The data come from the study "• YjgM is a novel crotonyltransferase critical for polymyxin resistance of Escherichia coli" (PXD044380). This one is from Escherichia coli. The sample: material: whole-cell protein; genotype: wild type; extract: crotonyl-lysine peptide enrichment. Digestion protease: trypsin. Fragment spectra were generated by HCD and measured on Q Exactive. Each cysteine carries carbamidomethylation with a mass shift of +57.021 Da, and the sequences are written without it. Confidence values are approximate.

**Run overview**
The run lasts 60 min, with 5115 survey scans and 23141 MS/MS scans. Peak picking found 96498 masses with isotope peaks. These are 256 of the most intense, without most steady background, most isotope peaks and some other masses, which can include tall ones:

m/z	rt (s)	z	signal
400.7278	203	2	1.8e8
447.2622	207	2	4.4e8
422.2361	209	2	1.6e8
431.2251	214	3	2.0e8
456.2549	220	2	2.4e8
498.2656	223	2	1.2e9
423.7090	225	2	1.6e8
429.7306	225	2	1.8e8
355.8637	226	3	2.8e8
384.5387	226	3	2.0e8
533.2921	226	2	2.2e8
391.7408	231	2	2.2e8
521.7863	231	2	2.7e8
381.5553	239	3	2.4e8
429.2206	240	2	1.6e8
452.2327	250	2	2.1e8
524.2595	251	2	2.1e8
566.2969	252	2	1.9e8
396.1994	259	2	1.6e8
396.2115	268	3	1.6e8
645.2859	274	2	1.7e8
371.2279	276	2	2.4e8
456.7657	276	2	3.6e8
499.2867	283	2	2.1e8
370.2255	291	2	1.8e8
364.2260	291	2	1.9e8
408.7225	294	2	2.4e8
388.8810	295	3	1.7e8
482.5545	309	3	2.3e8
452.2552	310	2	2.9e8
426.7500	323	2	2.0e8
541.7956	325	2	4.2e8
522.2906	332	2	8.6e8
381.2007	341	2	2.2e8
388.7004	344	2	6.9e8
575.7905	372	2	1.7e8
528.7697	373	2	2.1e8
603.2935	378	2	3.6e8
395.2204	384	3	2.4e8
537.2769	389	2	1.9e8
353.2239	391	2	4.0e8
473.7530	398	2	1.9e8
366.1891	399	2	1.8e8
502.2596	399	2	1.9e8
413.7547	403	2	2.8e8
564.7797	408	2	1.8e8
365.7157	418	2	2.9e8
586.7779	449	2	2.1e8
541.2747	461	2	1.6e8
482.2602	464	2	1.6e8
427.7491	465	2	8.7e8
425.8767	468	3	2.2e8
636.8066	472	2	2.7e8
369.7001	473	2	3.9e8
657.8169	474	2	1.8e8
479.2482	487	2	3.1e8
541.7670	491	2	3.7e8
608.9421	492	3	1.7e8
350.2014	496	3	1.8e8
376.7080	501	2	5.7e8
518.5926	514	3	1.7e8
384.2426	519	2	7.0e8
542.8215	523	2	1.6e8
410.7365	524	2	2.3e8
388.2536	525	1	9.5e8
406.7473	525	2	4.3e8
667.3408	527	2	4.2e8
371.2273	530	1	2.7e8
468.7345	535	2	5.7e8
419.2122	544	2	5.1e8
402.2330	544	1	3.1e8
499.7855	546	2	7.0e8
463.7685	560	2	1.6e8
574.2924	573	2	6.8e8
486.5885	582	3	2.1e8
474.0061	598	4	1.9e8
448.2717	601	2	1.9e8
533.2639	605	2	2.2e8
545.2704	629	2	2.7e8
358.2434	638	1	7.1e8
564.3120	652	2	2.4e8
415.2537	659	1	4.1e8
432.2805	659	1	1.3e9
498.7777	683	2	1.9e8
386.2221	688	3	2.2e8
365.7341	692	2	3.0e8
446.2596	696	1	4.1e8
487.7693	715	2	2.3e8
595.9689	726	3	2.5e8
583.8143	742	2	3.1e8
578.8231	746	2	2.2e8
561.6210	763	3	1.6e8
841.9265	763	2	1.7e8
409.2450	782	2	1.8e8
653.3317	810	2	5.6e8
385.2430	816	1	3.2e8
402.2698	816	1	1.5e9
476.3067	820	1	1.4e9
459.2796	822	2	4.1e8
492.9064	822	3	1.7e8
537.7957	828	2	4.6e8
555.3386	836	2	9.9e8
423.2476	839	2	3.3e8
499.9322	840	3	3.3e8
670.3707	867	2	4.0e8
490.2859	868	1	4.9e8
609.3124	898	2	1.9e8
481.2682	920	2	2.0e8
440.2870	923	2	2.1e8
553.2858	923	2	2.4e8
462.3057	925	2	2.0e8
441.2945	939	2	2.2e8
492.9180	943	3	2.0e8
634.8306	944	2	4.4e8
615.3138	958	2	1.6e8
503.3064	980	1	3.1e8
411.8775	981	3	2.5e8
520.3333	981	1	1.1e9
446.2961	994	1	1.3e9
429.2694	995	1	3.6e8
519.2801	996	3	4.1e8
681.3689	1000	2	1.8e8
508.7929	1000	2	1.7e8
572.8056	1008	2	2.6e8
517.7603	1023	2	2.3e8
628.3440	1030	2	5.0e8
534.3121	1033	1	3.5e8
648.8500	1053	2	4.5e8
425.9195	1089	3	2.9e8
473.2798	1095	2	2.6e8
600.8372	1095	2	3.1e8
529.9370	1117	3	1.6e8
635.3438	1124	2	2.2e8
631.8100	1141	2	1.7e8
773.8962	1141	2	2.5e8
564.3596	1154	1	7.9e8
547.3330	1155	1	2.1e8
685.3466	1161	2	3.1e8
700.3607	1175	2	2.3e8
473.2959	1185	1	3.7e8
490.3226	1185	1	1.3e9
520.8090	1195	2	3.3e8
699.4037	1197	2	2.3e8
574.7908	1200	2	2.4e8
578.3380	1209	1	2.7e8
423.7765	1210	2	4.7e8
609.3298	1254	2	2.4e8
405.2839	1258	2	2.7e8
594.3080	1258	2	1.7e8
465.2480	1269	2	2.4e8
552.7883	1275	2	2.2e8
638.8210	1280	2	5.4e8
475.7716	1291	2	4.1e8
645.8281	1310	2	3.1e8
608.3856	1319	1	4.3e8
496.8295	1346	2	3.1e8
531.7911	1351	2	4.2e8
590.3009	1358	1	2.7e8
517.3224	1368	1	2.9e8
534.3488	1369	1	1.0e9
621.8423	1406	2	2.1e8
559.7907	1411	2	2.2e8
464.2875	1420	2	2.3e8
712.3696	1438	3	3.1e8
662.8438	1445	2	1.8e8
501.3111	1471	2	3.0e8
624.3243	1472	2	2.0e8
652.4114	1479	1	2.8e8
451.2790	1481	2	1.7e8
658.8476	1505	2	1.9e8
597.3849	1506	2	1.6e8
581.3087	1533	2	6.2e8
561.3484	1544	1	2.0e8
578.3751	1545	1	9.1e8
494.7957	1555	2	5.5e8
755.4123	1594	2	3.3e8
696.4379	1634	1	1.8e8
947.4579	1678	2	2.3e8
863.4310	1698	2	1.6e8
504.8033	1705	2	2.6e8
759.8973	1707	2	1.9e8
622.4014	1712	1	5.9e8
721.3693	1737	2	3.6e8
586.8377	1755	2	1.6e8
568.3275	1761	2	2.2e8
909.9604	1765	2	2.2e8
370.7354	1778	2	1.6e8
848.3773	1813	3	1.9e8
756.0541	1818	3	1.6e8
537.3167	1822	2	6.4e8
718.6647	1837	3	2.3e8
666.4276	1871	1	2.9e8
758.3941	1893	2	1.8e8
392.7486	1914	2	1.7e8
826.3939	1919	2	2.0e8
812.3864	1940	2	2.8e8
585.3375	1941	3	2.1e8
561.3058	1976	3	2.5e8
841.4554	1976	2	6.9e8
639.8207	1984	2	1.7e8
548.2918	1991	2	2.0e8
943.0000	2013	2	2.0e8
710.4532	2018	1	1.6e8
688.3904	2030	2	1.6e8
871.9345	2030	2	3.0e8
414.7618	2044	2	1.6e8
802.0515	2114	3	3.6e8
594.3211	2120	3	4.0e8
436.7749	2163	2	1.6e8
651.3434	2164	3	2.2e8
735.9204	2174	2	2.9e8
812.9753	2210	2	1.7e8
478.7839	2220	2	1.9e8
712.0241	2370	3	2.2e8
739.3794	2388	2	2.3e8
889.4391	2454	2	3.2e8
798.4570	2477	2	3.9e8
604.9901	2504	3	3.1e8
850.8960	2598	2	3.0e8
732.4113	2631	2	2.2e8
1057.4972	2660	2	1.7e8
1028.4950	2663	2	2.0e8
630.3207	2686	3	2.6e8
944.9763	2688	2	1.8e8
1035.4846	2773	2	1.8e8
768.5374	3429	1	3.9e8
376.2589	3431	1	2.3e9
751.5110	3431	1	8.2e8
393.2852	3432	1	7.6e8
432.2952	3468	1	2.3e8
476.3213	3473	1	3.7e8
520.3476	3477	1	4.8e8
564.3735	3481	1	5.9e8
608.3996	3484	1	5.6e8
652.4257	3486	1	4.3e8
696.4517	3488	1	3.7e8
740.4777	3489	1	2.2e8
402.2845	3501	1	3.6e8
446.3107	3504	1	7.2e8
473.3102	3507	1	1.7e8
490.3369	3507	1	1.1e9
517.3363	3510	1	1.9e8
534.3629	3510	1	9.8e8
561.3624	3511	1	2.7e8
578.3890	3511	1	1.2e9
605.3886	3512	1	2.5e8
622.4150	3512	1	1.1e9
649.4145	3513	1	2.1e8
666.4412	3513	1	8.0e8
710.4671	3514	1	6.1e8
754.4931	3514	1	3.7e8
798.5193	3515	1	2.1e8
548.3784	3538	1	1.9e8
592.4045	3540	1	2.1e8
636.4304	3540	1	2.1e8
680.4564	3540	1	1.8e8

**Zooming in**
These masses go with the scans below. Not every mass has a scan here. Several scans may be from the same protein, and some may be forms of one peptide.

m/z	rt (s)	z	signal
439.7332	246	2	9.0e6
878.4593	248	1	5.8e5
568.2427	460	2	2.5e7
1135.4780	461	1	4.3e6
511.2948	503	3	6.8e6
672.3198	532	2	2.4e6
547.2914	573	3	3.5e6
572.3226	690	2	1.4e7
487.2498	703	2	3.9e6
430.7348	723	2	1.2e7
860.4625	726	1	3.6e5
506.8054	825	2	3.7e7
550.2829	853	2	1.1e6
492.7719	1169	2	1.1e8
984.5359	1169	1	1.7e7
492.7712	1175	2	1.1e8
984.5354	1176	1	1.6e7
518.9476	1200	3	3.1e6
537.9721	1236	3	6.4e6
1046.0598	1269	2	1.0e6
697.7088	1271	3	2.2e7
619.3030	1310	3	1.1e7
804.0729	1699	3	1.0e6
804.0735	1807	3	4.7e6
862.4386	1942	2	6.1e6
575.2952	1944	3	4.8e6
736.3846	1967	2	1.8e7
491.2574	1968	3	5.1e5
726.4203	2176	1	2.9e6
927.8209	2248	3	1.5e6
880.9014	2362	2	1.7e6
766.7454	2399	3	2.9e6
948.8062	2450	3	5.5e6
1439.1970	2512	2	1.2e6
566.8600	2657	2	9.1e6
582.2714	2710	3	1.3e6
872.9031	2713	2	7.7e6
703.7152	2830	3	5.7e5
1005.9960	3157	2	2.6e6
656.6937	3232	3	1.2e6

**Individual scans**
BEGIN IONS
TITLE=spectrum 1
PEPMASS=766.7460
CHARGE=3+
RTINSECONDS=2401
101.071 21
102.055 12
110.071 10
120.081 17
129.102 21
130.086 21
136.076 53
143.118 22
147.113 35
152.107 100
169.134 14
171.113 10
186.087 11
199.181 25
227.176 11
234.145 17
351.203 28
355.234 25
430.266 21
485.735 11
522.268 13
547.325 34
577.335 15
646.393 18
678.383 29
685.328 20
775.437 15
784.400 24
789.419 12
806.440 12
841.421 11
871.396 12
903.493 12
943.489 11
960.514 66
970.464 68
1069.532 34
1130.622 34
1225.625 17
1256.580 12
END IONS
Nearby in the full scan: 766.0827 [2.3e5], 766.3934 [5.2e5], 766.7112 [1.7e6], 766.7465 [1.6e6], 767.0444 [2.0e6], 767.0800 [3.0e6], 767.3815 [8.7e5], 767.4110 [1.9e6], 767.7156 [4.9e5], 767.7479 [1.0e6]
Proposed peptides:
1. VVGHEYVGEVVGIGQEVK[Crotonyl]GFK, 0.90
Peak identities:
101.07  immonium Q
102.06  immonium E
110.07  immonium H
120.08  immonium F
129.10  y1-H2O
130.09  y1-NH3
136.08  immonium Y
143.12  internal GI-CO
147.11  y1
171.11  internal GI
186.09  internal GQ
351.20  y3
485.74  b9(2+)
522.27  b5
547.33  y4
646.39  y5
685.33  b6
775.44  y6
784.40  b7
841.42  b8
903.49  y7
943.49  y8-NH3
960.51  y8
970.46  b9
1069.53  b10
1130.62  y10
1225.63  b12

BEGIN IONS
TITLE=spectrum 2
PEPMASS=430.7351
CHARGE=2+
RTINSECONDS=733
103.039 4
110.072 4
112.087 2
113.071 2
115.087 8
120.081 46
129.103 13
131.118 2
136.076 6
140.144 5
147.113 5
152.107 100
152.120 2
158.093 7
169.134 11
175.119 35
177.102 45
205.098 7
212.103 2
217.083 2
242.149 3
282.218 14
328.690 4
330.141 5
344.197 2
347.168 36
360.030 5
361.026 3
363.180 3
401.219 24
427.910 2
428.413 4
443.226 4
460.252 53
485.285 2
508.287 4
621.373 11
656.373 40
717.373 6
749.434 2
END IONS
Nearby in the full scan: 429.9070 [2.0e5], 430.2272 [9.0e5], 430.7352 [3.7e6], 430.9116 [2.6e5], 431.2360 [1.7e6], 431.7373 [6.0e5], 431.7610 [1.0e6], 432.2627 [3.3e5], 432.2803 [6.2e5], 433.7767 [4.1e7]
Proposed peptides:
1. GFK[Crotonyl]IGDR, 0.99
Peak identities:
112.09  immonium R-NH3
120.08  immonium F
158.09  y1-NH3
175.12  y1
177.10  a2
205.10  b2
328.69  y5(2+)
330.14  y3-NH3
344.20  internal FK[Crotonyl]
347.17  y3
401.22  b3
443.23  y4-NH3
460.25  y4
656.37  y5

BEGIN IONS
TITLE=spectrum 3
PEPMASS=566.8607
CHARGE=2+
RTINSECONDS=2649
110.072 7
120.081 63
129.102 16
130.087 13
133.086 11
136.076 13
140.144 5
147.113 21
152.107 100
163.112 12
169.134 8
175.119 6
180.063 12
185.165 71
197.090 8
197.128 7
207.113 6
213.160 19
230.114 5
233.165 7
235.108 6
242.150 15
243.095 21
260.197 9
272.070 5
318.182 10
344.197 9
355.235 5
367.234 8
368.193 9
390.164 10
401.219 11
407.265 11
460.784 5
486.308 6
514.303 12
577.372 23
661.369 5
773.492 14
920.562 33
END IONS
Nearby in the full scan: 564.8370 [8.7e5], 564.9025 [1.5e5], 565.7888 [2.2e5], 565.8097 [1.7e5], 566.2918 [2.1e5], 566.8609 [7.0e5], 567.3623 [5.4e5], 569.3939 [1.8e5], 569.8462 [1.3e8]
Proposed peptides:
1. VIFK[Crotonyl]GLFIK, 0.99
Peak identities:
120.08  immonium F
129.10  y1-H2O
130.09  y1-NH3
147.11  y1
185.17  a2
213.16  b2
260.20  y2
318.18  internal GLF
344.20  internal FK[Crotonyl]
367.23  internal K[Crotonyl]GL
401.22  internal FK[Crotonyl]G
407.27  y3
460.78  y7(2+)
514.30  internal IFK[Crotonyl]G
577.37  y5
773.49  y6
920.56  y7

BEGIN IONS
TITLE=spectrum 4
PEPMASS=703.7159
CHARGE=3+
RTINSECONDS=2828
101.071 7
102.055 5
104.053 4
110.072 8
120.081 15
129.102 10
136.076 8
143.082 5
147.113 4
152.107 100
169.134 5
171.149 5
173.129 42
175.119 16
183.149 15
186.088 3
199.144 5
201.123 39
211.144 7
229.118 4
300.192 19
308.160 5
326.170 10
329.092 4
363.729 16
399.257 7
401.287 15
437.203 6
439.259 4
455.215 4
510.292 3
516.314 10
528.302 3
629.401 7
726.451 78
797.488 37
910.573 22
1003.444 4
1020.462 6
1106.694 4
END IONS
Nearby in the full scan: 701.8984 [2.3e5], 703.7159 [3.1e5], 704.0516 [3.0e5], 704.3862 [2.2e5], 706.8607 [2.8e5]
Proposed peptides:
1. TVVVEGCEEK[Crotonyl]LAPLDLIR, 0.99
Peak identities:
102.06  immonium E
171.15  internal VV-CO
173.13  a2
175.12  y1
183.15  internal PL-CO
199.14  internal VV
201.12  b2
211.14  internal PL
229.12  internal VE
300.19  b3
308.16  internal EK[Crotonyl]-H2O
326.17  internal EK[Crotonyl]
363.73  y6(2+)
399.26  b4
401.29  y3
437.20  internal EEK[Crotonyl]-H2O
455.22  internal EEK[Crotonyl]
510.29  b5-H2O
516.31  y4
528.30  b5
629.40  y5
726.45  y6
797.49  y7
910.57  y8
1003.44  b9
1106.69  y9

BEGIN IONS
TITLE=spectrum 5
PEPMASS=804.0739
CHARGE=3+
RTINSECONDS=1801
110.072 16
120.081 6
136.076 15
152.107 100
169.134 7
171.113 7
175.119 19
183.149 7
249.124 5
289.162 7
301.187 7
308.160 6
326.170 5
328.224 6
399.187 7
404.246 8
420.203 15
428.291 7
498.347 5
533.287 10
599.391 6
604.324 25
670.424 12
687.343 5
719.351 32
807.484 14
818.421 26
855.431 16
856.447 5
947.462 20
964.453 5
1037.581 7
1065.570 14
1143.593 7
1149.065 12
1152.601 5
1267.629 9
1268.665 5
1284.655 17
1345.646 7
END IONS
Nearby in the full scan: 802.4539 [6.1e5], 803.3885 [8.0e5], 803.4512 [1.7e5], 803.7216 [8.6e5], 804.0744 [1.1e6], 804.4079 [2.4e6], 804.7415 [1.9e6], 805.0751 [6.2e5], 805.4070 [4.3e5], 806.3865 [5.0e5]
Proposed peptides:
1. IGGTSDRPAPISDK[Crotonyl]EVDAIMNR, 0.90
Peak identities:
171.11  b2
175.12  y1
289.16  y2
308.16  internal K[Crotonyl]E-H2O
326.17  internal K[Crotonyl]E
399.19  internal SDK[Crotonyl]
420.20  y3
533.29  y4
604.32  y5
687.34  b7
719.35  y6
818.42  y7
855.43  b9
947.46  y8
1037.58  a11
1065.57  b11
1143.59  y9
1149.07  y21(2+)
1152.60  b12
1267.63  b13
1345.65  y11

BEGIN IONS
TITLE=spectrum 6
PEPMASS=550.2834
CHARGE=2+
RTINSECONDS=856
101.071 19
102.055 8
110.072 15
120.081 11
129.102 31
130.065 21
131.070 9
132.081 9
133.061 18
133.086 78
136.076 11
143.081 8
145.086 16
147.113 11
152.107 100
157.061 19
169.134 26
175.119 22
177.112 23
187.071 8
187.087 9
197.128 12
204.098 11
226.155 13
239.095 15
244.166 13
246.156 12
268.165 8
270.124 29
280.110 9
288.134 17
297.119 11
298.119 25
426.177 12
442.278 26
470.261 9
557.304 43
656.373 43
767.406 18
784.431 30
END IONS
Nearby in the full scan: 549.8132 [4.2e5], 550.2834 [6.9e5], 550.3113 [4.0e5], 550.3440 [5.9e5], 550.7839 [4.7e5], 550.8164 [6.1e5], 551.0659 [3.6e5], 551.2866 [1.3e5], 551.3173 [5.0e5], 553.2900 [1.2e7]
Proposed peptides:
1. EWQVDK[Crotonyl]AR, 0.90
Peak identities:
101.07  immonium Q
102.06  a1
175.12  y1
246.16  y2
288.13  a2
298.12  b2-H2O
426.18  b3-H2O
442.28  y3
557.30  y4
656.37  y5
767.41  y6-NH3
784.43  y6

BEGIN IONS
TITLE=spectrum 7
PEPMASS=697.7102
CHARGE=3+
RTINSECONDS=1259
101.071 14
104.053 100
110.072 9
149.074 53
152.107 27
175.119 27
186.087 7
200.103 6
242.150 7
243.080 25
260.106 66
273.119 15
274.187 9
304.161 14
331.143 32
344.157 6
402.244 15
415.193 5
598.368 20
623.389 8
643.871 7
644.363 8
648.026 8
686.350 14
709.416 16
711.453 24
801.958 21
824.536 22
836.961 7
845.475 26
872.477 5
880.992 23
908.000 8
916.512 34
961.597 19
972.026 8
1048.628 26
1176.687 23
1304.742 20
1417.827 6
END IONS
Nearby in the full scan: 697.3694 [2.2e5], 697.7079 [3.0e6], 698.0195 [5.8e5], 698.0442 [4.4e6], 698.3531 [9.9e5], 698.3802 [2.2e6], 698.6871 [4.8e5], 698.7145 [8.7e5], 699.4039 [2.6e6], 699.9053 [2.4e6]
Proposed peptides:
1. MQAASGQLQQSHLLK[Crotonyl]QVR, 0.99
Peak identities:
101.07  immonium Q
104.05  immonium M
110.07  immonium H
175.12  y1
186.09  internal GQ
200.10  internal QA
242.15  internal QL
243.08  b2-NH3
260.11  b2
273.12  internal SGQ
274.19  y2
331.14  b3
344.16  internal QQS
402.24  y3
598.37  y4
643.87  y10-H2O(2+)
644.36  y10-NH3(2+)
709.42  y11(2+)
711.45  y5
801.96  y13(2+)
824.54  y6
836.96  y14-NH3(2+)
845.48  y14(2+)
872.48  y15-NH3(2+)
880.99  y15(2+)
908.00  y16-NH3(2+)
916.51  y16(2+)
961.60  y7
972.03  y17-NH3(2+)
1048.63  y8
1176.69  y9
1304.74  y10
1417.83  y11

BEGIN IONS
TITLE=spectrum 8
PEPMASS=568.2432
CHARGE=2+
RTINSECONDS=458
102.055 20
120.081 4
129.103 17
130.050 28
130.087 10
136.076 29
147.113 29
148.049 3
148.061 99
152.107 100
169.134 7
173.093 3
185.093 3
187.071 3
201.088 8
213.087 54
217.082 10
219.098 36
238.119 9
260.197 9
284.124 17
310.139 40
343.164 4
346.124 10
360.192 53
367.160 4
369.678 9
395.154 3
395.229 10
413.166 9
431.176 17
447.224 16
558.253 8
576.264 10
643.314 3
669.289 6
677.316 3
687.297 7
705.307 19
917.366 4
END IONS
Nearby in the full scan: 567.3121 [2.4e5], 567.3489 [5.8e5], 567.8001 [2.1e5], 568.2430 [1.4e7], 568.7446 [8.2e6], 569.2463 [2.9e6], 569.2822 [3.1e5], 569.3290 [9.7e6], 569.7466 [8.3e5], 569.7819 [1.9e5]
Proposed peptides:
1. YK[Crotonyl]SEEPDAE, 0.95
Peak identities:
102.06  immonium E
130.05  y1-H2O
136.08  immonium Y
148.06  y1
185.09  internal PD-CO
187.07  internal DA
201.09  y2-H2O
213.09  internal PD
217.08  internal SE
219.10  y2
284.12  internal PDA
343.16  b2-NH3
346.12  internal SEE
360.19  b2
413.17  y4-H2O
431.18  y4
447.22  b3
558.25  b4-H2O
576.26  b4
677.32  a5
687.30  b5-H2O
705.31  b5

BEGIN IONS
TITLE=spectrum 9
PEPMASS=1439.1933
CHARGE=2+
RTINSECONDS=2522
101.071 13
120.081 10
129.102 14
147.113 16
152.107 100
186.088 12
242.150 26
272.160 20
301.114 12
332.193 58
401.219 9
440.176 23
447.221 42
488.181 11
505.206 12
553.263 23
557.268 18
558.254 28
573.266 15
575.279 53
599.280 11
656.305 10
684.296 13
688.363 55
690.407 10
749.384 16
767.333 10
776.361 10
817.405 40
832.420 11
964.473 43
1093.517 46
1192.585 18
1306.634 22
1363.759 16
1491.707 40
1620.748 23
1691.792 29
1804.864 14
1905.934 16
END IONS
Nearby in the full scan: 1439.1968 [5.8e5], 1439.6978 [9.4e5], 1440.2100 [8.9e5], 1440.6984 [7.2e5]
Proposed peptides: unassigned

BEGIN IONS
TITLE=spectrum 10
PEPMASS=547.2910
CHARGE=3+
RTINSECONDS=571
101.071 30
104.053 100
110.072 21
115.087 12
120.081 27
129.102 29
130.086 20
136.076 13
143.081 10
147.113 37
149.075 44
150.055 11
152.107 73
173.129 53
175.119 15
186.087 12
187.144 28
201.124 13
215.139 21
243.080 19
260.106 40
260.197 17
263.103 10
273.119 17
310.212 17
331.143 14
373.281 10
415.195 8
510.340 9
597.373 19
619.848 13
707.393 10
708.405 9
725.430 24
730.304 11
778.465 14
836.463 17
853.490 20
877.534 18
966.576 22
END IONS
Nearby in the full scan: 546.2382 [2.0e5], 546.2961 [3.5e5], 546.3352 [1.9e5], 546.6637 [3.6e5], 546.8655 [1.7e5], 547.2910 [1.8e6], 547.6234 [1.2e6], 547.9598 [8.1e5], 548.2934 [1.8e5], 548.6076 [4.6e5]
Against scan 7, this peptide measures about 451.26 Da lighter. The peaks in common include that scan's b2 and b3. Moved by the same mass: that scan's y4 to 147.11 (y1 here), y5 to 260.20 (y2 here), y6 to 373.28 (y3 here), y7 to 510.34 (y4 here), y8 to 597.37 (y5 here).
Proposed peptides:
1. MQAASGQLQQSHLLK, 0.99
Peak identities:
101.07  immonium Q
104.05  immonium M
110.07  immonium H
115.09  internal AA-CO
129.10  y1-H2O
130.09  y1-NH3
143.08  internal AA
147.11  y1
186.09  internal GQ
187.14  y3(2+)
243.08  b2-NH3
260.11  b2
260.20  y2
273.12  internal SGQ
331.14  b3
373.28  y3
510.34  y4
597.37  y5
619.85  y11(2+)
708.41  y6-NH3
725.43  y6
836.46  y7-NH3
853.49  y7
966.58  y8

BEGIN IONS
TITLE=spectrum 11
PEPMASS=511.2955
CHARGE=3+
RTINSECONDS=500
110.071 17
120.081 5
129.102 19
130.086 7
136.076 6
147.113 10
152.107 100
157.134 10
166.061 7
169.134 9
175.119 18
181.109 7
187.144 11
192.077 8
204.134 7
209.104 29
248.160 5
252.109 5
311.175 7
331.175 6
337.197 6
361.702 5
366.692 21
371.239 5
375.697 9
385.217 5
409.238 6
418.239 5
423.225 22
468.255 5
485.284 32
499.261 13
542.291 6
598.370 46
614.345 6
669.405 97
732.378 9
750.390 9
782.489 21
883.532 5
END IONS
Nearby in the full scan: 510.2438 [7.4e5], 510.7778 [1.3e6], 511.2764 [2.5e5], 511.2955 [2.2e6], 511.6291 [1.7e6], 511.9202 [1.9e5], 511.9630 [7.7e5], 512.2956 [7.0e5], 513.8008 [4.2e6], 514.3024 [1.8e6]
Proposed peptides:
1. AHKPGSATIALNK[Crotonyl]R, 0.99
Peak identities:
110.07  immonium H
175.12  y1
181.11  a2
209.10  b2
337.20  b3
366.69  b8-H2O(2+)
371.24  y2
375.70  b8(2+)
468.26  y3-NH3
485.28  y3
598.37  y4
669.41  y5
732.38  b8-H2O
750.39  b8
782.49  y6
883.53  y7

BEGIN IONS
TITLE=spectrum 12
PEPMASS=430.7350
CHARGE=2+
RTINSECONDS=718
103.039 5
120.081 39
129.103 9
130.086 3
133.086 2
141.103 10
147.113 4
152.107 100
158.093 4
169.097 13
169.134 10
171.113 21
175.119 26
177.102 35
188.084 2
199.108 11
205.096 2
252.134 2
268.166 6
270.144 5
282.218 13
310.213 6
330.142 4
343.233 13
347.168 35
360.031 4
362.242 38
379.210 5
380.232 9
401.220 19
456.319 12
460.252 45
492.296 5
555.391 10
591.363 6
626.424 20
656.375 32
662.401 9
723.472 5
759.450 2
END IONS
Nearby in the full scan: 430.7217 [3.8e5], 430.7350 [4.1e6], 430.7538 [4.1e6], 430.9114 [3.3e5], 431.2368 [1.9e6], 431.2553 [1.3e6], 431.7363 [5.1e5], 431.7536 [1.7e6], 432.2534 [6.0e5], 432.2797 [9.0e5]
The same precursor as scan 2 and at about the same time. Shared peaks include scan 2's b2, b3, y1, y3, y4 and y5.
Proposed peptides:
1. GFK[Crotonyl]IGDR, 0.98
Peak identities:
120.08  immonium F
158.09  y1-NH3
171.11  internal IG
175.12  y1
177.10  a2
205.10  b2
282.22  internal K[Crotonyl]I-CO
310.21  internal K[Crotonyl]I
330.14  y3-NH3
347.17  y3
401.22  b3
460.25  y4
656.38  y5

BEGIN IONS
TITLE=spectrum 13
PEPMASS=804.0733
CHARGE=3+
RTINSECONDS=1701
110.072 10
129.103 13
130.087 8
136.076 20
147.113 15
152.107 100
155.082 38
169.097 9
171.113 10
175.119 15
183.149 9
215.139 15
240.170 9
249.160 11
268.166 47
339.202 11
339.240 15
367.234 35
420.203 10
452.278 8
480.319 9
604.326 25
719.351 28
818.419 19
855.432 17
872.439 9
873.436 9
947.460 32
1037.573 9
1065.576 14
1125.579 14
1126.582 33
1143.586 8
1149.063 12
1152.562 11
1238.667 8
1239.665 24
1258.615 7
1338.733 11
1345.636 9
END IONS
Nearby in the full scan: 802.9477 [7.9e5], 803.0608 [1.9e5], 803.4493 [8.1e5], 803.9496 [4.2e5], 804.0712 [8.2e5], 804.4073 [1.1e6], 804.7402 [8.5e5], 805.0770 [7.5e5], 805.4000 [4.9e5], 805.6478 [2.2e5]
The same precursor as scan 5, but 2 min earlier. Shared peaks include scan 5's y3, y5, y6, y7, y8, y9, y11 and y21(2+).
Proposed peptides:
1. IGGTSDRPAPISDK[Crotonyl]EVDAIMNR, 0.90
Peak identities:
171.11  b2
175.12  y1
420.20  y3
604.33  y5
719.35  y6
818.42  y7
855.43  b9
947.46  y8
1037.57  a11
1065.58  b11
1125.58  y9-H2O
1143.59  y9
1149.06  y21(2+)
1258.62  y10
1345.64  y11

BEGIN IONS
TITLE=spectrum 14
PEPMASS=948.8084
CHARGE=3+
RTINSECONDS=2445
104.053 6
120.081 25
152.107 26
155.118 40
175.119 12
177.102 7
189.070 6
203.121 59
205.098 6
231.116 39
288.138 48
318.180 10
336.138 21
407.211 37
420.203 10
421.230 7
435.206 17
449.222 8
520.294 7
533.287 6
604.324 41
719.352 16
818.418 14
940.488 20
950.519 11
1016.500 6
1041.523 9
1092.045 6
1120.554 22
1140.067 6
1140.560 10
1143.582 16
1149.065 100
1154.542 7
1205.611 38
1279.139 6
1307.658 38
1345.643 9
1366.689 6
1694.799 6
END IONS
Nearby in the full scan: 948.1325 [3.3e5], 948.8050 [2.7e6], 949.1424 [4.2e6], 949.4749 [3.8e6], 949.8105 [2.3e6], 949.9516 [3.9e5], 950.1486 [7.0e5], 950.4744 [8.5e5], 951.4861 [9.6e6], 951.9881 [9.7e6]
Against scan 5, the neutral mass is about 434.20 Da heavier. Shared peaks include scan 5's y3, y4, y5, y6, y7, y9, y11 and y21(2+).
Proposed peptides:
1. VMGFIGGTSDRPAPISDK[Crotonyl]EVDAIMNR, 0.99
Peak identities:
104.05  immonium M
120.08  immonium F
175.12  y1
177.10  internal GF-CO
189.07  internal MG
203.12  a2
205.10  internal GF
231.12  b2
288.14  b3
318.18  internal GFI
336.14  internal MGF
407.21  a4
420.20  y3
435.21  b4
449.22  internal MGFI
533.29  y4
604.32  y5
719.35  y6
818.42  y7
940.49  y16(2+)
1041.52  y18(2+)
1092.05  y19(2+)
1120.55  y20(2+)
1140.07  y21-H2O(2+)
1140.56  y21-NH3(2+)
1143.58  y9
1149.07  y21(2+)
1205.61  y22(2+)
1279.14  y23(2+)
1307.66  y24(2+)
1345.64  y11

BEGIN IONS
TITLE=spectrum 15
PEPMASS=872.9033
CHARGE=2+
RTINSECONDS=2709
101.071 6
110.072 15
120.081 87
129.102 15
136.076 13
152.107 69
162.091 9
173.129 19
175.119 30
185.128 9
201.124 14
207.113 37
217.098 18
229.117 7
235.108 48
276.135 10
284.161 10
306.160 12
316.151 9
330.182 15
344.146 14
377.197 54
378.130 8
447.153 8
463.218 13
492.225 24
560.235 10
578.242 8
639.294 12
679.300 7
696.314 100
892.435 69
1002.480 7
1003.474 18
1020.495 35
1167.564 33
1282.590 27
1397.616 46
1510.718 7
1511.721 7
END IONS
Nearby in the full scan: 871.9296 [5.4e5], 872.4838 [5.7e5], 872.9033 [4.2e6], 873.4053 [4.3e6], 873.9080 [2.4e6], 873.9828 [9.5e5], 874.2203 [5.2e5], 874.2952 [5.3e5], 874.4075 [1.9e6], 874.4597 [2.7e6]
Proposed peptides:
1. FSIDDFQK[Crotonyl]GFDAMR, 0.99
Peak identities:
101.07  immonium Q
120.08  immonium F
173.13  internal SI-CO
175.12  y1
201.12  internal SI
207.11  a2
217.10  b2-H2O
229.12  internal ID
235.11  b2
276.14  internal FQ
306.16  y2
316.15  internal SID
330.18  b3-H2O
344.15  internal IDD
377.20  y3
378.13  internal DDF
463.22  b4
492.23  y4
560.24  b5-H2O
578.24  b5
639.29  y5
696.31  y6
892.44  y7
1002.48  y8-H2O
1003.47  y8-NH3
1020.50  y8
1167.56  y9
1282.59  y10
1397.62  y11

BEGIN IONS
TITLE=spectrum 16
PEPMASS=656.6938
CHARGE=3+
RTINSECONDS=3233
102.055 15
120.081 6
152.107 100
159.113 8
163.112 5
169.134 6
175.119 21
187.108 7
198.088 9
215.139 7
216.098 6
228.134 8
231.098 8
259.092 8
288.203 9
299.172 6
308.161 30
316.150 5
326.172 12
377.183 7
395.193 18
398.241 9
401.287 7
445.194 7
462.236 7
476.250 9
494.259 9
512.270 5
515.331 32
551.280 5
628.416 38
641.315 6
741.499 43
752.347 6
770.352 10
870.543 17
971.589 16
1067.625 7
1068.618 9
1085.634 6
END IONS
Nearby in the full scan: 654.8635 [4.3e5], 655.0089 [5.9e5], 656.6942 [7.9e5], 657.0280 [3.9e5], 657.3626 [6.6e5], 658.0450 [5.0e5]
Proposed peptides:
1. EK[Crotonyl]SVEELNTELLNLLR, 0.99
Peak identities:
102.06  a1
159.11  internal SV-CO
175.12  y1
187.11  internal SV
198.09  internal NT-H2O
216.10  internal NT
228.13  internal LN
231.10  internal TE
259.09  internal EE
288.20  y2
308.16  b2-H2O
316.15  internal SVE
326.17  b2
395.19  b3-H2O
401.29  y3
445.19  internal SVEE
494.26  b4-H2O
512.27  b4
515.33  y4
628.42  y5
641.32  b5
741.50  y6
752.35  b6-H2O
770.35  b6
870.54  y7
971.59  y8
1067.63  y9-H2O
1085.63  y9

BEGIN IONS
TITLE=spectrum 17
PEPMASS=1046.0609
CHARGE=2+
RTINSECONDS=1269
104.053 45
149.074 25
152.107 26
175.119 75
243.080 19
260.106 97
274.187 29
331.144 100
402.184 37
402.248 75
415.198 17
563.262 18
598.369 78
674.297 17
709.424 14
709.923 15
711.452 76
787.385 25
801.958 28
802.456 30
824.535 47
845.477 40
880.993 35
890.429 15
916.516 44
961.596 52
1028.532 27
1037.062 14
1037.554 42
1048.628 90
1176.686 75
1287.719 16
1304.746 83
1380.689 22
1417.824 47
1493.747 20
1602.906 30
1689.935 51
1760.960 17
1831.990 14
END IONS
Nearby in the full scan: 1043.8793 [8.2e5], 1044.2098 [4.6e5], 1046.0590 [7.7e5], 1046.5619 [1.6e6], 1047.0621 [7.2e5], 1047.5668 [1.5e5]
Same neutral mass as scan 7, in a different charge state and at about the same time. Shared peaks include scan 7's y9, y10, y11, y11(2+), y13(2+), y14(2+), y15(2+) and y16(2+).
Proposed peptides:
1. MQAASGQLQQSHLLK[Crotonyl]QVR, 0.99
Peak identities:
104.05  immonium M
175.12  y1
243.08  b2-NH3
260.11  b2
274.19  y2
331.14  b3
402.18  b4
402.25  y3
598.37  y4
674.30  b7
709.42  y11(2+)
709.92  y11(2+) 13C
711.45  y5
787.39  b8
801.96  y13(2+)
802.46  y13(2+) 13C
824.54  y6
845.48  y14(2+)
880.99  y15(2+)
916.52  y16(2+)
961.60  y7
1037.06  parent-H2O(2+)
1037.55  parent-NH3(2+)
1048.63  y8
1176.69  y9
1287.72  y10-NH3
1304.75  y10
1380.69  b13
1417.82  y11
1493.75  b14
1602.91  y13
1689.94  y14
1760.96  y15
1831.99  y16

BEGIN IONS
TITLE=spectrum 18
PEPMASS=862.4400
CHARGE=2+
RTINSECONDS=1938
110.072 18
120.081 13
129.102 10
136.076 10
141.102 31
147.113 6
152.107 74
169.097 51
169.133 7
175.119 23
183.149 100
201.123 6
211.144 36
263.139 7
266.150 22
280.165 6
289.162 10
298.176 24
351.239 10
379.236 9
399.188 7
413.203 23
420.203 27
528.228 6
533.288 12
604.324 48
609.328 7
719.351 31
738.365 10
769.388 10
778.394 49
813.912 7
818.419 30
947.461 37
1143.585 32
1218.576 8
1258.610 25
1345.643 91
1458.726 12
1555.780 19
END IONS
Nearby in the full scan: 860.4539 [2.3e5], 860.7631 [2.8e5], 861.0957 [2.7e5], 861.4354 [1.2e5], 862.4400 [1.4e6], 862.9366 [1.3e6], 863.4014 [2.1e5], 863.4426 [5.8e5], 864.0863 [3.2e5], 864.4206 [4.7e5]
Against scan 13, this peptide measures about 686.33 Da lighter. The peaks in common include scan 13's y3, y5, y6, y7, y8, y9, y10 and y11. Moved by the same mass: scan 13's b9 to 169.10 (b2 here), b11 to 379.24 (b4 here).
Proposed peptides:
1. PAPISDK[Crotonyl]EVDAIMNR, 0.90
Peak identities:
141.10  a2
169.10  b2
175.12  y1
183.15  internal PI-CO
201.12  internal IS
211.14  internal PI
266.15  b3
280.17  internal PIS-H2O
289.16  y2
298.18  internal PIS
351.24  a4
379.24  b4
399.19  internal SDK[Crotonyl]
413.20  internal PISD
420.20  y3
528.23  internal SDK[Crotonyl]E
533.29  y4
604.32  y5
609.33  internal PISDK[Crotonyl]
719.35  y6
738.37  internal PISDK[Crotonyl]E
769.39  y13-H2O(2+)
778.39  y13(2+)
813.91  y14(2+)
818.42  y7
947.46  y8
1143.59  y9
1258.61  y10
1345.64  y11
1458.73  y12
1555.78  y13

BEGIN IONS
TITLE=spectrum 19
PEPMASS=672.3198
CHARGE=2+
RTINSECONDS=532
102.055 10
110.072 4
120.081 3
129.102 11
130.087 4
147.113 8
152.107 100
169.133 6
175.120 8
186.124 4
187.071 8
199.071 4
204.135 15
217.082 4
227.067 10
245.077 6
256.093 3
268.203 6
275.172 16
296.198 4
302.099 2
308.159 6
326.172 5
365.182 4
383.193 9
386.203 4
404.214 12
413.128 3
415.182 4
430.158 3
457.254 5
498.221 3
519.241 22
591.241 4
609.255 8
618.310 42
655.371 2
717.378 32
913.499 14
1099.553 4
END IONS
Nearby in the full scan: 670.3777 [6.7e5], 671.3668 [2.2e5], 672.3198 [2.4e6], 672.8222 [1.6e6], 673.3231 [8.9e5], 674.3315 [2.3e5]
Proposed peptides:
1. EDGEK[Crotonyl]VVDEAGK, 0.99
Peak identities:
102.06  a1
129.10  y1-H2O
130.09  y1-NH3
147.11  y1
186.12  y2-H2O
187.07  internal GE
204.14  y2
217.08  a2
227.07  b2-H2O
245.08  b2
268.20  internal K[Crotonyl]V-CO
275.17  y3
296.20  internal K[Crotonyl]V
302.10  b3
308.16  internal EK[Crotonyl]-H2O
326.17  internal EK[Crotonyl]
365.18  internal GEK[Crotonyl]-H2O
383.19  internal GEK[Crotonyl]
386.20  y4-H2O
404.21  y4
413.13  b4-H2O
415.18  internal VDEA
457.25  y8(2+)
498.22  internal DGEK[Crotonyl]
519.24  y5
609.26  b5-H2O
618.31  y6
717.38  y7
913.50  y8

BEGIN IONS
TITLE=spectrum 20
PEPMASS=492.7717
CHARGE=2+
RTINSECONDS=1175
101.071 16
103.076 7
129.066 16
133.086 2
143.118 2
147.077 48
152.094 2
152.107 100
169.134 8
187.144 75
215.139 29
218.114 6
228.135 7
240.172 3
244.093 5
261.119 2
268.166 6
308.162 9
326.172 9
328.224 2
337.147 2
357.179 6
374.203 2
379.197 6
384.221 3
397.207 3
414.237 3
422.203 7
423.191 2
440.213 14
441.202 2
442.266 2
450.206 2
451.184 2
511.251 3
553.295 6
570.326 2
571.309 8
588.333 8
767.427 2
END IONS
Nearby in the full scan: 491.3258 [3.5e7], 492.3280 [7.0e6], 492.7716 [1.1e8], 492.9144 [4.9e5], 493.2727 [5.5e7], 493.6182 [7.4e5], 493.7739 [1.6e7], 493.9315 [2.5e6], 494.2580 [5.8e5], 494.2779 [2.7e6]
Proposed peptides:
1. TLLNEK[Crotonyl]AGA, 0.99
Peak identities:
129.07  y2-H2O
147.08  y2
187.14  a2
215.14  b2
218.11  y3
228.14  internal LN
240.17  internal K[Crotonyl]A-CO
244.09  internal NE
268.17  internal K[Crotonyl]A
308.16  internal EK[Crotonyl]-H2O
326.17  internal EK[Crotonyl]
328.22  b3
357.18  internal LNE
384.22  b6(2+)
397.21  y4-NH3
414.24  y4
422.20  internal NEK[Crotonyl]-H2O
440.21  internal NEK[Crotonyl]
442.27  b4
511.25  internal NEK[Crotonyl]A
553.30  b5-H2O
571.31  b5
767.43  b6

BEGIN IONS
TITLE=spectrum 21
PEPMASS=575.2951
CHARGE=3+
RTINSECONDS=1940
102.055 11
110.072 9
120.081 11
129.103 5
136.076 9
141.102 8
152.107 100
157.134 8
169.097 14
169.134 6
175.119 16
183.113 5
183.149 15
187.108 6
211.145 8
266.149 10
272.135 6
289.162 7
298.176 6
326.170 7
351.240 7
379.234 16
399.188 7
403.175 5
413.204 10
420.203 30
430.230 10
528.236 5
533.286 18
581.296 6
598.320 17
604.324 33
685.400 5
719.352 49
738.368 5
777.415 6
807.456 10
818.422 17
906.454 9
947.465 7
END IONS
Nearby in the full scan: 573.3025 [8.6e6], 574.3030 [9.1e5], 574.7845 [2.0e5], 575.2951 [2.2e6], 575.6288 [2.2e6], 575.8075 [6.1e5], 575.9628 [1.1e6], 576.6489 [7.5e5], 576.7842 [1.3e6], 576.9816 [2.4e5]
The same neutral mass as scan 18, in a different charge state and at about the same time. Shared peaks include that scan's y1, y2, y3, y4, y5, y6, y7 and y8.
Proposed peptides:
1. PAPISDK[Crotonyl]EVDAIMNR, 0.90
Peak identities:
102.06  immonium E
141.10  a2
169.10  b2
175.12  y1
183.15  internal PI-CO
211.15  internal PI
266.15  b3
272.14  y2-NH3
289.16  y2
298.18  internal PIS
326.17  internal K[Crotonyl]E
351.24  a4
379.23  b4
399.19  internal SDK[Crotonyl]
403.18  y3-NH3
413.20  internal PISD
420.20  y3
533.29  y4
581.30  b6
604.32  y5
719.35  y6
738.37  internal PISDK[Crotonyl]E
777.42  b7
818.42  y7
906.45  b8
947.47  y8

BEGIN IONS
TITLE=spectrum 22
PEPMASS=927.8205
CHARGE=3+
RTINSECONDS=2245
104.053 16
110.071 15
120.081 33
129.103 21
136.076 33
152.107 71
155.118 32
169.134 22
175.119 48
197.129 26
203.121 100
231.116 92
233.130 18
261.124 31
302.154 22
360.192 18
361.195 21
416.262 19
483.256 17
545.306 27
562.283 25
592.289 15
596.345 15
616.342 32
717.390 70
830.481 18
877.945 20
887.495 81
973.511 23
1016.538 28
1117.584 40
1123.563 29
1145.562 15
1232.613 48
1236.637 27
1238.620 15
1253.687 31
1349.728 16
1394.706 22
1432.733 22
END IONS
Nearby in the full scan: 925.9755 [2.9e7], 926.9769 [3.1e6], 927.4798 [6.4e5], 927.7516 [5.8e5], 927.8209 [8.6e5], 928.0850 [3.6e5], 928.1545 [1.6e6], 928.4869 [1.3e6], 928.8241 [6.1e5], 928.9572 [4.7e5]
Proposed peptides:
1. VMVSGTGHTGK[Crotonyl]ILSIDTEGLTAEQIR, 0.99
Peak identities:
104.05  immonium M
110.07  immonium H
175.12  y1
203.12  a2
231.12  b2
416.26  y3
545.31  y4
562.28  b11(2+)
616.34  y5
717.39  y6
830.48  y7
887.50  y8
1016.54  y9
1117.58  y10
1123.56  b11
1232.61  y11
1236.64  b12
1238.62  b24-H2O(2+)
1349.73  b13
1432.73  y13

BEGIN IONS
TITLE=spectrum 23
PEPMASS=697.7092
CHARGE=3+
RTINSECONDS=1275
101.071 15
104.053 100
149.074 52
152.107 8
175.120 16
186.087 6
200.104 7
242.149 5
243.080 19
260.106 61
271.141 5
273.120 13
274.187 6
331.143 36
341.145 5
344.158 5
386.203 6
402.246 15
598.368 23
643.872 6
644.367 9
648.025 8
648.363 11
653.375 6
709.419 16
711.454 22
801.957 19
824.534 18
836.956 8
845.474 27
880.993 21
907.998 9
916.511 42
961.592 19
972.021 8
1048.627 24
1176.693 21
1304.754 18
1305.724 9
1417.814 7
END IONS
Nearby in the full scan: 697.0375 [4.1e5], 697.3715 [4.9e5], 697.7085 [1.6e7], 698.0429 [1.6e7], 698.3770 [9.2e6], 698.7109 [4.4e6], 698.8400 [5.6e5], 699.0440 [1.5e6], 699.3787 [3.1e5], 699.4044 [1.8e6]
Same neutral mass as scan 17, in a different charge state and at about the same time. The peaks in common include that scan's y8, y9, y10, y11(2+), y13(2+), y14(2+), y15(2+) and y16(2+).
Proposed peptides:
1. MQAASGQLQQSHLLK[Crotonyl]QVR, 0.99
Peak identities:
101.07  immonium Q
104.05  immonium M
175.12  y1
186.09  internal GQ
200.10  internal QA
242.15  internal QL
243.08  b2-NH3
260.11  b2
271.14  internal QAA
273.12  internal SGQ
274.19  y2
331.14  b3
344.16  internal QQS
386.20  internal SGQL
402.25  y3
598.37  y4
643.87  y10-H2O(2+)
644.37  y10-NH3(2+)
709.42  y11(2+)
711.45  y5
801.96  y13(2+)
824.53  y6
836.96  y14-NH3(2+)
845.47  y14(2+)
880.99  y15(2+)
908.00  y16-NH3(2+)
916.51  y16(2+)
961.59  y7
972.02  y17-NH3(2+)
1048.63  y8
1176.69  y9
1304.75  y10

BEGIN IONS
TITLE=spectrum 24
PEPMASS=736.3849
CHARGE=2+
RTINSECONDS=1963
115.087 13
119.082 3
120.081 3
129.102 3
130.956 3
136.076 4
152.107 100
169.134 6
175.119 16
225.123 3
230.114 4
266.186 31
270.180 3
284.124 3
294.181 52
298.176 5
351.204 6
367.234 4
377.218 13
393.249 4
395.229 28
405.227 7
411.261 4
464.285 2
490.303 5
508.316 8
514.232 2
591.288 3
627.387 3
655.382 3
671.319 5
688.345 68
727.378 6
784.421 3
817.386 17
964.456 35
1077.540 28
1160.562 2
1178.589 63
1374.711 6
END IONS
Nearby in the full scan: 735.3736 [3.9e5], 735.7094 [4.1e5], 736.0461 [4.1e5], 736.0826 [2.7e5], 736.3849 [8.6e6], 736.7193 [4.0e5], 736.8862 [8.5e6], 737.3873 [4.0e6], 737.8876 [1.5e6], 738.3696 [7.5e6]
Proposed peptides:
1. PK[Crotonyl]TLFEPGEMVR, 0.90
Peak identities:
120.08  immonium F
175.12  y1
266.19  a2
270.18  internal K[Crotonyl]T-CO
284.12  internal EPG
294.18  b2
298.18  internal K[Crotonyl]T
367.23  a3
377.22  b3-H2O
393.25  internal K[Crotonyl]TL-H2O
395.23  b3
405.23  y3
411.26  internal K[Crotonyl]TL
490.30  b4-H2O
508.32  b4
514.23  internal PGEMV
591.29  y5
627.39  a5
655.38  b5
671.32  y6-NH3
688.35  y6
727.38  parent-H2O(2+)
784.42  b6
817.39  y7
964.46  y8
1077.54  y9
1178.59  y10
1374.71  y11

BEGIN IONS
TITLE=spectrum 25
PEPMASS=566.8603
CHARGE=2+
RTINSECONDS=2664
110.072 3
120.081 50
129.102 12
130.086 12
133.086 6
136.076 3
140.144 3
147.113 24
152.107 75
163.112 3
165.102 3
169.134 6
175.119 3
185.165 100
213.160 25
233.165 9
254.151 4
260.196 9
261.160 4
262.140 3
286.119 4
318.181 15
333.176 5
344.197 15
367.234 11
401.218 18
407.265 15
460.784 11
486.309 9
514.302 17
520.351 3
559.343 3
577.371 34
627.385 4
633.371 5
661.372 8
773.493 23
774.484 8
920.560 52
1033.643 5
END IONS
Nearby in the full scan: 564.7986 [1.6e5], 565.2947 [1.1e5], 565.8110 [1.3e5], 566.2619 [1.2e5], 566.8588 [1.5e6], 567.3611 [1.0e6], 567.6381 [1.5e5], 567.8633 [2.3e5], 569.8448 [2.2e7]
The same precursor as scan 3 and at about the same time. Recurring here: scan 3's b2, y1, y2, y3, y5, y6, y7 and y7(2+).
Proposed peptides:
1. VIFK[Crotonyl]GLFIK, 0.99
Peak identities:
120.08  immonium F
129.10  y1-H2O
130.09  y1-NH3
147.11  y1
185.17  a2
213.16  b2
233.17  internal IF-CO
254.15  internal K[Crotonyl]G
260.20  y2
261.16  internal IF
318.18  internal GLF
344.20  internal FK[Crotonyl]
367.23  internal K[Crotonyl]GL
401.22  internal FK[Crotonyl]G
407.27  y3
460.78  y7(2+)
514.30  internal IFK[Crotonyl]G
520.35  y4
577.37  y5
773.49  y6
920.56  y7
1033.64  y8

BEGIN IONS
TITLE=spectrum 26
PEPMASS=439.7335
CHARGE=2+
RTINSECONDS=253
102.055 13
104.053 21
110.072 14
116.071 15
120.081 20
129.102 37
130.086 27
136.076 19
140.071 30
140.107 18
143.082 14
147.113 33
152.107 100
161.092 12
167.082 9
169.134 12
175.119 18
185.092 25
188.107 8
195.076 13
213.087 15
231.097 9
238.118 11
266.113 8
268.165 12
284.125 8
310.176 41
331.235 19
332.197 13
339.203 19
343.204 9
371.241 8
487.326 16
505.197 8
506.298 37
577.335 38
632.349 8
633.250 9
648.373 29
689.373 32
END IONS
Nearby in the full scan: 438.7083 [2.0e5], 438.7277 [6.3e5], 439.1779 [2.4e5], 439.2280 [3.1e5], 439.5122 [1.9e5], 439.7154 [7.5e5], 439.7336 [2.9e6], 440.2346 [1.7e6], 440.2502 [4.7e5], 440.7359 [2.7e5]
Proposed peptides:
1. ETAAK[Crotonyl]YK, 0.99
Peak identities:
102.06  a1
129.10  y1-H2O
130.09  y1-NH3
136.08  immonium Y
147.11  y1
213.09  b2-H2O
231.10  b2
284.13  b3-H2O
310.18  y2
339.20  internal AAK[Crotonyl]
506.30  y3
577.34  y4
648.37  y5

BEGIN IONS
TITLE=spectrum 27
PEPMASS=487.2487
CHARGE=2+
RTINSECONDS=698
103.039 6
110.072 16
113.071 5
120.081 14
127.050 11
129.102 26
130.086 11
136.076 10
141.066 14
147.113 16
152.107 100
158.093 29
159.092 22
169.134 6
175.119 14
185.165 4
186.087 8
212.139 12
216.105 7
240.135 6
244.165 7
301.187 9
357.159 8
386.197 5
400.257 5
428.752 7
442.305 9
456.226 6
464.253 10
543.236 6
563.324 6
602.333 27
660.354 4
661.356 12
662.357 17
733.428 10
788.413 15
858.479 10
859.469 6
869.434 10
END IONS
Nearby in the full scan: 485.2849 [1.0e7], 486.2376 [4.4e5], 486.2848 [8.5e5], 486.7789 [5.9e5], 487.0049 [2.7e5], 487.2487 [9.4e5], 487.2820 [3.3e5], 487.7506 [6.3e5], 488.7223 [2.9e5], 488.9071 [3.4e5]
Proposed peptides:
1. NAWCK[Crotonyl]VK, 0.99
Peak identities:
129.10  y1-H2O
130.09  y1-NH3
147.11  y1
158.09  a2
159.09  immonium W
186.09  b2
386.20  y5-NH3(2+)
442.31  y3
456.23  internal CK[Crotonyl]V
543.24  internal WCK[Crotonyl]
602.33  y4
788.41  y5

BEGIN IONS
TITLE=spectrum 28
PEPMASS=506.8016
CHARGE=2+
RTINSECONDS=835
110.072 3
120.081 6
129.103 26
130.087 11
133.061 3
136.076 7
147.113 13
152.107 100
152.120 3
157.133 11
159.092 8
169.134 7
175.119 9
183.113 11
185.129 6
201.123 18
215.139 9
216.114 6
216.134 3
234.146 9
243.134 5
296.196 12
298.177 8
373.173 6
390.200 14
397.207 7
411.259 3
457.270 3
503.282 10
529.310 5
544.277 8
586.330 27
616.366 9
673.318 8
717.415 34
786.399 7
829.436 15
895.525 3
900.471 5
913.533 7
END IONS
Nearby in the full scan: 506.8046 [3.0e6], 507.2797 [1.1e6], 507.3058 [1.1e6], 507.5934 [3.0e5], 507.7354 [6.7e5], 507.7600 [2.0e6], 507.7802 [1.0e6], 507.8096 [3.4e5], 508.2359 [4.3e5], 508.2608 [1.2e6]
Proposed peptides:
1. VK[Crotonyl]TLLNEK, 0.90
Peak identities:
129.10  y1-H2O
130.09  y1-NH3
147.11  y1
296.20  b2
373.17  y3-NH3
390.20  y3
411.26  internal K[Crotonyl]TL
457.27  y7(2+)
503.28  y4
616.37  y5
717.42  y6
895.53  y7-H2O
913.53  y7

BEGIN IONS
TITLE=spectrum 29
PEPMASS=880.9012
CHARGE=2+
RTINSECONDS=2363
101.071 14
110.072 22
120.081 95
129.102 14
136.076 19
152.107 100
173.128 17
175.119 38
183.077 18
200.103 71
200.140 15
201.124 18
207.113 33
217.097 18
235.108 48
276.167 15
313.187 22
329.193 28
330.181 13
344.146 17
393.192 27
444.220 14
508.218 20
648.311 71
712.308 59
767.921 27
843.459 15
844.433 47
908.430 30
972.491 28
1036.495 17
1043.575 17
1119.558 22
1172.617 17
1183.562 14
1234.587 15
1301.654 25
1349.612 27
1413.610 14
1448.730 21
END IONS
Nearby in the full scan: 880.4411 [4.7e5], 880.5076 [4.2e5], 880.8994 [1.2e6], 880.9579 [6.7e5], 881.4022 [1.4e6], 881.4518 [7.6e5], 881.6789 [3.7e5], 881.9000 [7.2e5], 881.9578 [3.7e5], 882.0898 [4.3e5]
Relative to scan 15, the neutral mass is about 16.00 Da heavier. Shared peaks include scan 15's b2 and y1. Moved by the same mass: scan 15's y3 to 393.19, y4 to 508.22, y6 to 712.31, y7 to 908.43, y8 to 1036.50.
Proposed peptides:
1. FSIDDFQK[Crotonyl]GFDAM[Oxidation]R, 0.99
Peak identities:
101.07  immonium Q
120.08  immonium F
175.12  y1
207.11  a2
217.10  b2-H2O
235.11  b2
329.19  y3-CH4SO
330.18  b3-H2O
344.15  internal IDD
393.19  y3
444.22  y4-CH4SO
508.22  y4
648.31  y6-CH4SO
712.31  y6
844.43  y7-CH4SO
908.43  y7
972.49  y8-CH4SO
1036.50  y8
1119.56  y9-CH4SO
1183.56  y9
1234.59  y10-CH4SO
1349.61  y11-CH4SO
1413.61  y11

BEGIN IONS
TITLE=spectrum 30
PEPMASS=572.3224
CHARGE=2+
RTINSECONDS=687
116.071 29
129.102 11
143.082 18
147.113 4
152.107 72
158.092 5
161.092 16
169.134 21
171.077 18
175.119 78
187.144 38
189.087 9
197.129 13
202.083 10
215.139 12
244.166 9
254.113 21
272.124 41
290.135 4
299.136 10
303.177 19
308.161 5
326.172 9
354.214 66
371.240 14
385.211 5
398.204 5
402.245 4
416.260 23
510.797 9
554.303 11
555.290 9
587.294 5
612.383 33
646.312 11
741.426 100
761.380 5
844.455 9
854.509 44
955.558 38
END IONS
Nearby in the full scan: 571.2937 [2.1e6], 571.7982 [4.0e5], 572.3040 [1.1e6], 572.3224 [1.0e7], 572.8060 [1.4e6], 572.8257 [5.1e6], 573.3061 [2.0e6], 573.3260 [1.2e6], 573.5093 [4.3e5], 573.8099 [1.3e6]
Proposed peptides:
1. STTIEK[Crotonyl]IQR, 0.99
Peak identities:
158.09  y1-NH3
161.09  a2
171.08  b2-H2O
175.12  y1
187.14  internal TI-CO
189.09  b2
197.13  internal TI-H2O
215.14  internal TI
272.12  b3-H2O
290.14  b3
303.18  y2
308.16  internal EK[Crotonyl]-H2O
326.17  internal EK[Crotonyl]
385.21  b4-H2O
416.26  y3
612.38  y4
741.43  y5
854.51  y6
955.56  y7

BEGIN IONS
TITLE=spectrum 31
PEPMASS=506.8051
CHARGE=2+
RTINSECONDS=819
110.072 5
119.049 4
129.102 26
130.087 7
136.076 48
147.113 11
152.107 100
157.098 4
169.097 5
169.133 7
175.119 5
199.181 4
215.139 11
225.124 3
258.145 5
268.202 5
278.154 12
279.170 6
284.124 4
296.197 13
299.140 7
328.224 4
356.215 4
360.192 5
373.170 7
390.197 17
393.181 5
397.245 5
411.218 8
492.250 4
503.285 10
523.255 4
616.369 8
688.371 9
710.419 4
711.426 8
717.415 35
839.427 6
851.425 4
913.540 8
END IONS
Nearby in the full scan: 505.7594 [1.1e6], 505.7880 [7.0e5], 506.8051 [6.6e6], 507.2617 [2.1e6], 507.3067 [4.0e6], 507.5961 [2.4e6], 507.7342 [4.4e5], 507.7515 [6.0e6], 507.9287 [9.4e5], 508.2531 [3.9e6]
The same precursor as scan 28 and at about the same time. The peaks in common include that scan's b2, y1, y3, y4, y5, y6 and y7.
Proposed peptides:
1. VK[Crotonyl]TLLNEK, 0.99
Peak identities:
129.10  y1-H2O
130.09  y1-NH3
147.11  y1
258.15  y2-H2O
268.20  a2
279.17  b2-NH3
296.20  b2
328.22  internal TLL
373.17  y3-NH3
390.20  y3
397.25  b3
503.29  y4
616.37  y5
717.42  y6
913.54  y7

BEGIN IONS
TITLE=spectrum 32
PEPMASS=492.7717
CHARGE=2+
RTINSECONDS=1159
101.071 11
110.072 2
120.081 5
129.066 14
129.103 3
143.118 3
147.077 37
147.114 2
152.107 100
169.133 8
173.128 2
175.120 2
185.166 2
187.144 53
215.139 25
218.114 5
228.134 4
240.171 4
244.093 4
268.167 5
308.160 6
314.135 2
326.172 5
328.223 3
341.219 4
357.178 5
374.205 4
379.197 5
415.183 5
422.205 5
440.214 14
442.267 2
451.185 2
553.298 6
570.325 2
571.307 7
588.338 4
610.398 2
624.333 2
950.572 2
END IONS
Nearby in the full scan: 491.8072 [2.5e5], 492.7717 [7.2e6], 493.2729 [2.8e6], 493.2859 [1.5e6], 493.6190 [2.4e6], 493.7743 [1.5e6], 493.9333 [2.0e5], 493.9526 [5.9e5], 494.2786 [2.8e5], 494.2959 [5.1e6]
Same precursor as scan 20 and at about the same time. The peaks in common include that scan's b2, b3, b4, b5, y2 and y3.
Proposed peptides:
1. TLLNEK[Crotonyl]AGA, 0.99
Peak identities:
129.07  y2-H2O
147.08  y2
187.14  a2
215.14  b2
218.11  y3
328.22  b3
341.22  internal LLN
357.18  internal LNE
422.21  internal NEK[Crotonyl]-H2O
440.21  internal NEK[Crotonyl]
442.27  b4
553.30  b5-H2O
571.31  b5

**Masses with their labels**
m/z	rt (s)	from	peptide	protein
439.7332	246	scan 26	ETAAK[Crotonyl]YK	grxD
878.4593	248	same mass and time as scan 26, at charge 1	ETAAK[Crotonyl]YK	grxD
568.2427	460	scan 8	YK[Crotonyl]SEEPDAE	grxD
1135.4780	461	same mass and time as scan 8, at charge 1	YK[Crotonyl]SEEPDAE	grxD
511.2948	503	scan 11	AHKPGSATIALNK[Crotonyl]R	smpB
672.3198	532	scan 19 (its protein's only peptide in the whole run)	EDGEK[Crotonyl]VVDEAGK	arsC (rests on one peptide)
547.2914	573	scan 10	MQAASGQLQQSHLLK	rpmC
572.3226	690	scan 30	STTIEK[Crotonyl]IQR	grxD
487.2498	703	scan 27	NAWCK[Crotonyl]VK	smpB
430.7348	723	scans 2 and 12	GFK[Crotonyl]IGDR	tdh
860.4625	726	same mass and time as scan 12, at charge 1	GFK[Crotonyl]IGDR	tdh
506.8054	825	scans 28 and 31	VK[Crotonyl]TLLNEK	rpmC
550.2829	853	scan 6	EWQVDK[Crotonyl]AR	smpB
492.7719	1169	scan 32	TLLNEK[Crotonyl]AGA	rpmC
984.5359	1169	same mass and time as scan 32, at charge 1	TLLNEK[Crotonyl]AGA	rpmC
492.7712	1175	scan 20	TLLNEK[Crotonyl]AGA	rpmC
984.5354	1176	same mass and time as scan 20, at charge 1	TLLNEK[Crotonyl]AGA	rpmC
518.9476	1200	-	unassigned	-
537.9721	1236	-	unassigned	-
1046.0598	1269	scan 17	MQAASGQLQQSHLLK[Crotonyl]QVR	rpmC
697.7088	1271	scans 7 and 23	MQAASGQLQQSHLLK[Crotonyl]QVR	rpmC
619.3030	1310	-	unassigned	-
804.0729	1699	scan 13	IGGTSDRPAPISDK[Crotonyl]EVDAIMNR	nusG
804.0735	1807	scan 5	IGGTSDRPAPISDK[Crotonyl]EVDAIMNR	nusG
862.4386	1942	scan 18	PAPISDK[Crotonyl]EVDAIMNR	nusG
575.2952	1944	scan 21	PAPISDK[Crotonyl]EVDAIMNR	nusG
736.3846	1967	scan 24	PK[Crotonyl]TLFEPGEMVR	nusG
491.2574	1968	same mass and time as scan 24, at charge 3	PK[Crotonyl]TLFEPGEMVR	nusG
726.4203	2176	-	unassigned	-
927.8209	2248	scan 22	VMVSGTGHTGK[Crotonyl]ILSIDTEGLTAEQIR	ydfZ
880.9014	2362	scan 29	FSIDDFQK[Crotonyl]GFDAM[Oxidation]R	tdh
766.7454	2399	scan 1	VVGHEYVGEVVGIGQEVK[Crotonyl]GFK	tdh
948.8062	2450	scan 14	VMGFIGGTSDRPAPISDK[Crotonyl]EVDAIMNR	nusG
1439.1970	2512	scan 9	unassigned	-
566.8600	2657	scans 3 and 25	VIFK[Crotonyl]GLFIK	tdh
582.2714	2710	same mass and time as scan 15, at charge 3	FSIDDFQK[Crotonyl]GFDAMR	tdh
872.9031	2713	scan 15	FSIDDFQK[Crotonyl]GFDAMR	tdh
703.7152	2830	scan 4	TVVVEGCEEK[Crotonyl]LAPLDLIR	ydfZ
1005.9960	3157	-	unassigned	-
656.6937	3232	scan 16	EK[Crotonyl]SVEELNTELLNLLR	rpmC

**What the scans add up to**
- Scans 1, 2, 3, 12, 15, 25 and 29: 4 peptides of L-threonine 3-dehydrogenase (tdh, P07913). These scans cover residues 60-84, 276-284 and 316-329 of its 341 residues.
- Scans 4 and 22: 2 peptides of Putative selenoprotein YdfZ (ydfZ, P64465). These scans cover residues 17-42 and 46-63 of its 67 residues.
- Scans 5, 13, 14, 18, 21 and 24: 4 peptides of Transcription termination/antitermination protein NusG (nusG, P0AFG1). These scans cover residues 89-114 and 124-135 of its 181 residues.
- Scans 6, 11 and 27: 3 peptides of SsrA-binding protein (smpB, P0A834). These scans cover residues 6-19, 120-126 and 146-153 of its 160 residues.
- Scans 7, 10, 16, 17, 20, 23, 28, 31 and 32: 5 peptides of Large ribosomal subunit protein uL29 (rpmC, P0A7M8). These scans cover residues 8-23, 30-47 and 53-63 of its 63 residues.
- Scans 8, 26 and 30: 3 peptides of Glutaredoxin 4 (grxD, P0AC71). These scans cover residues 2-10 and 102-115 of its 115 residues.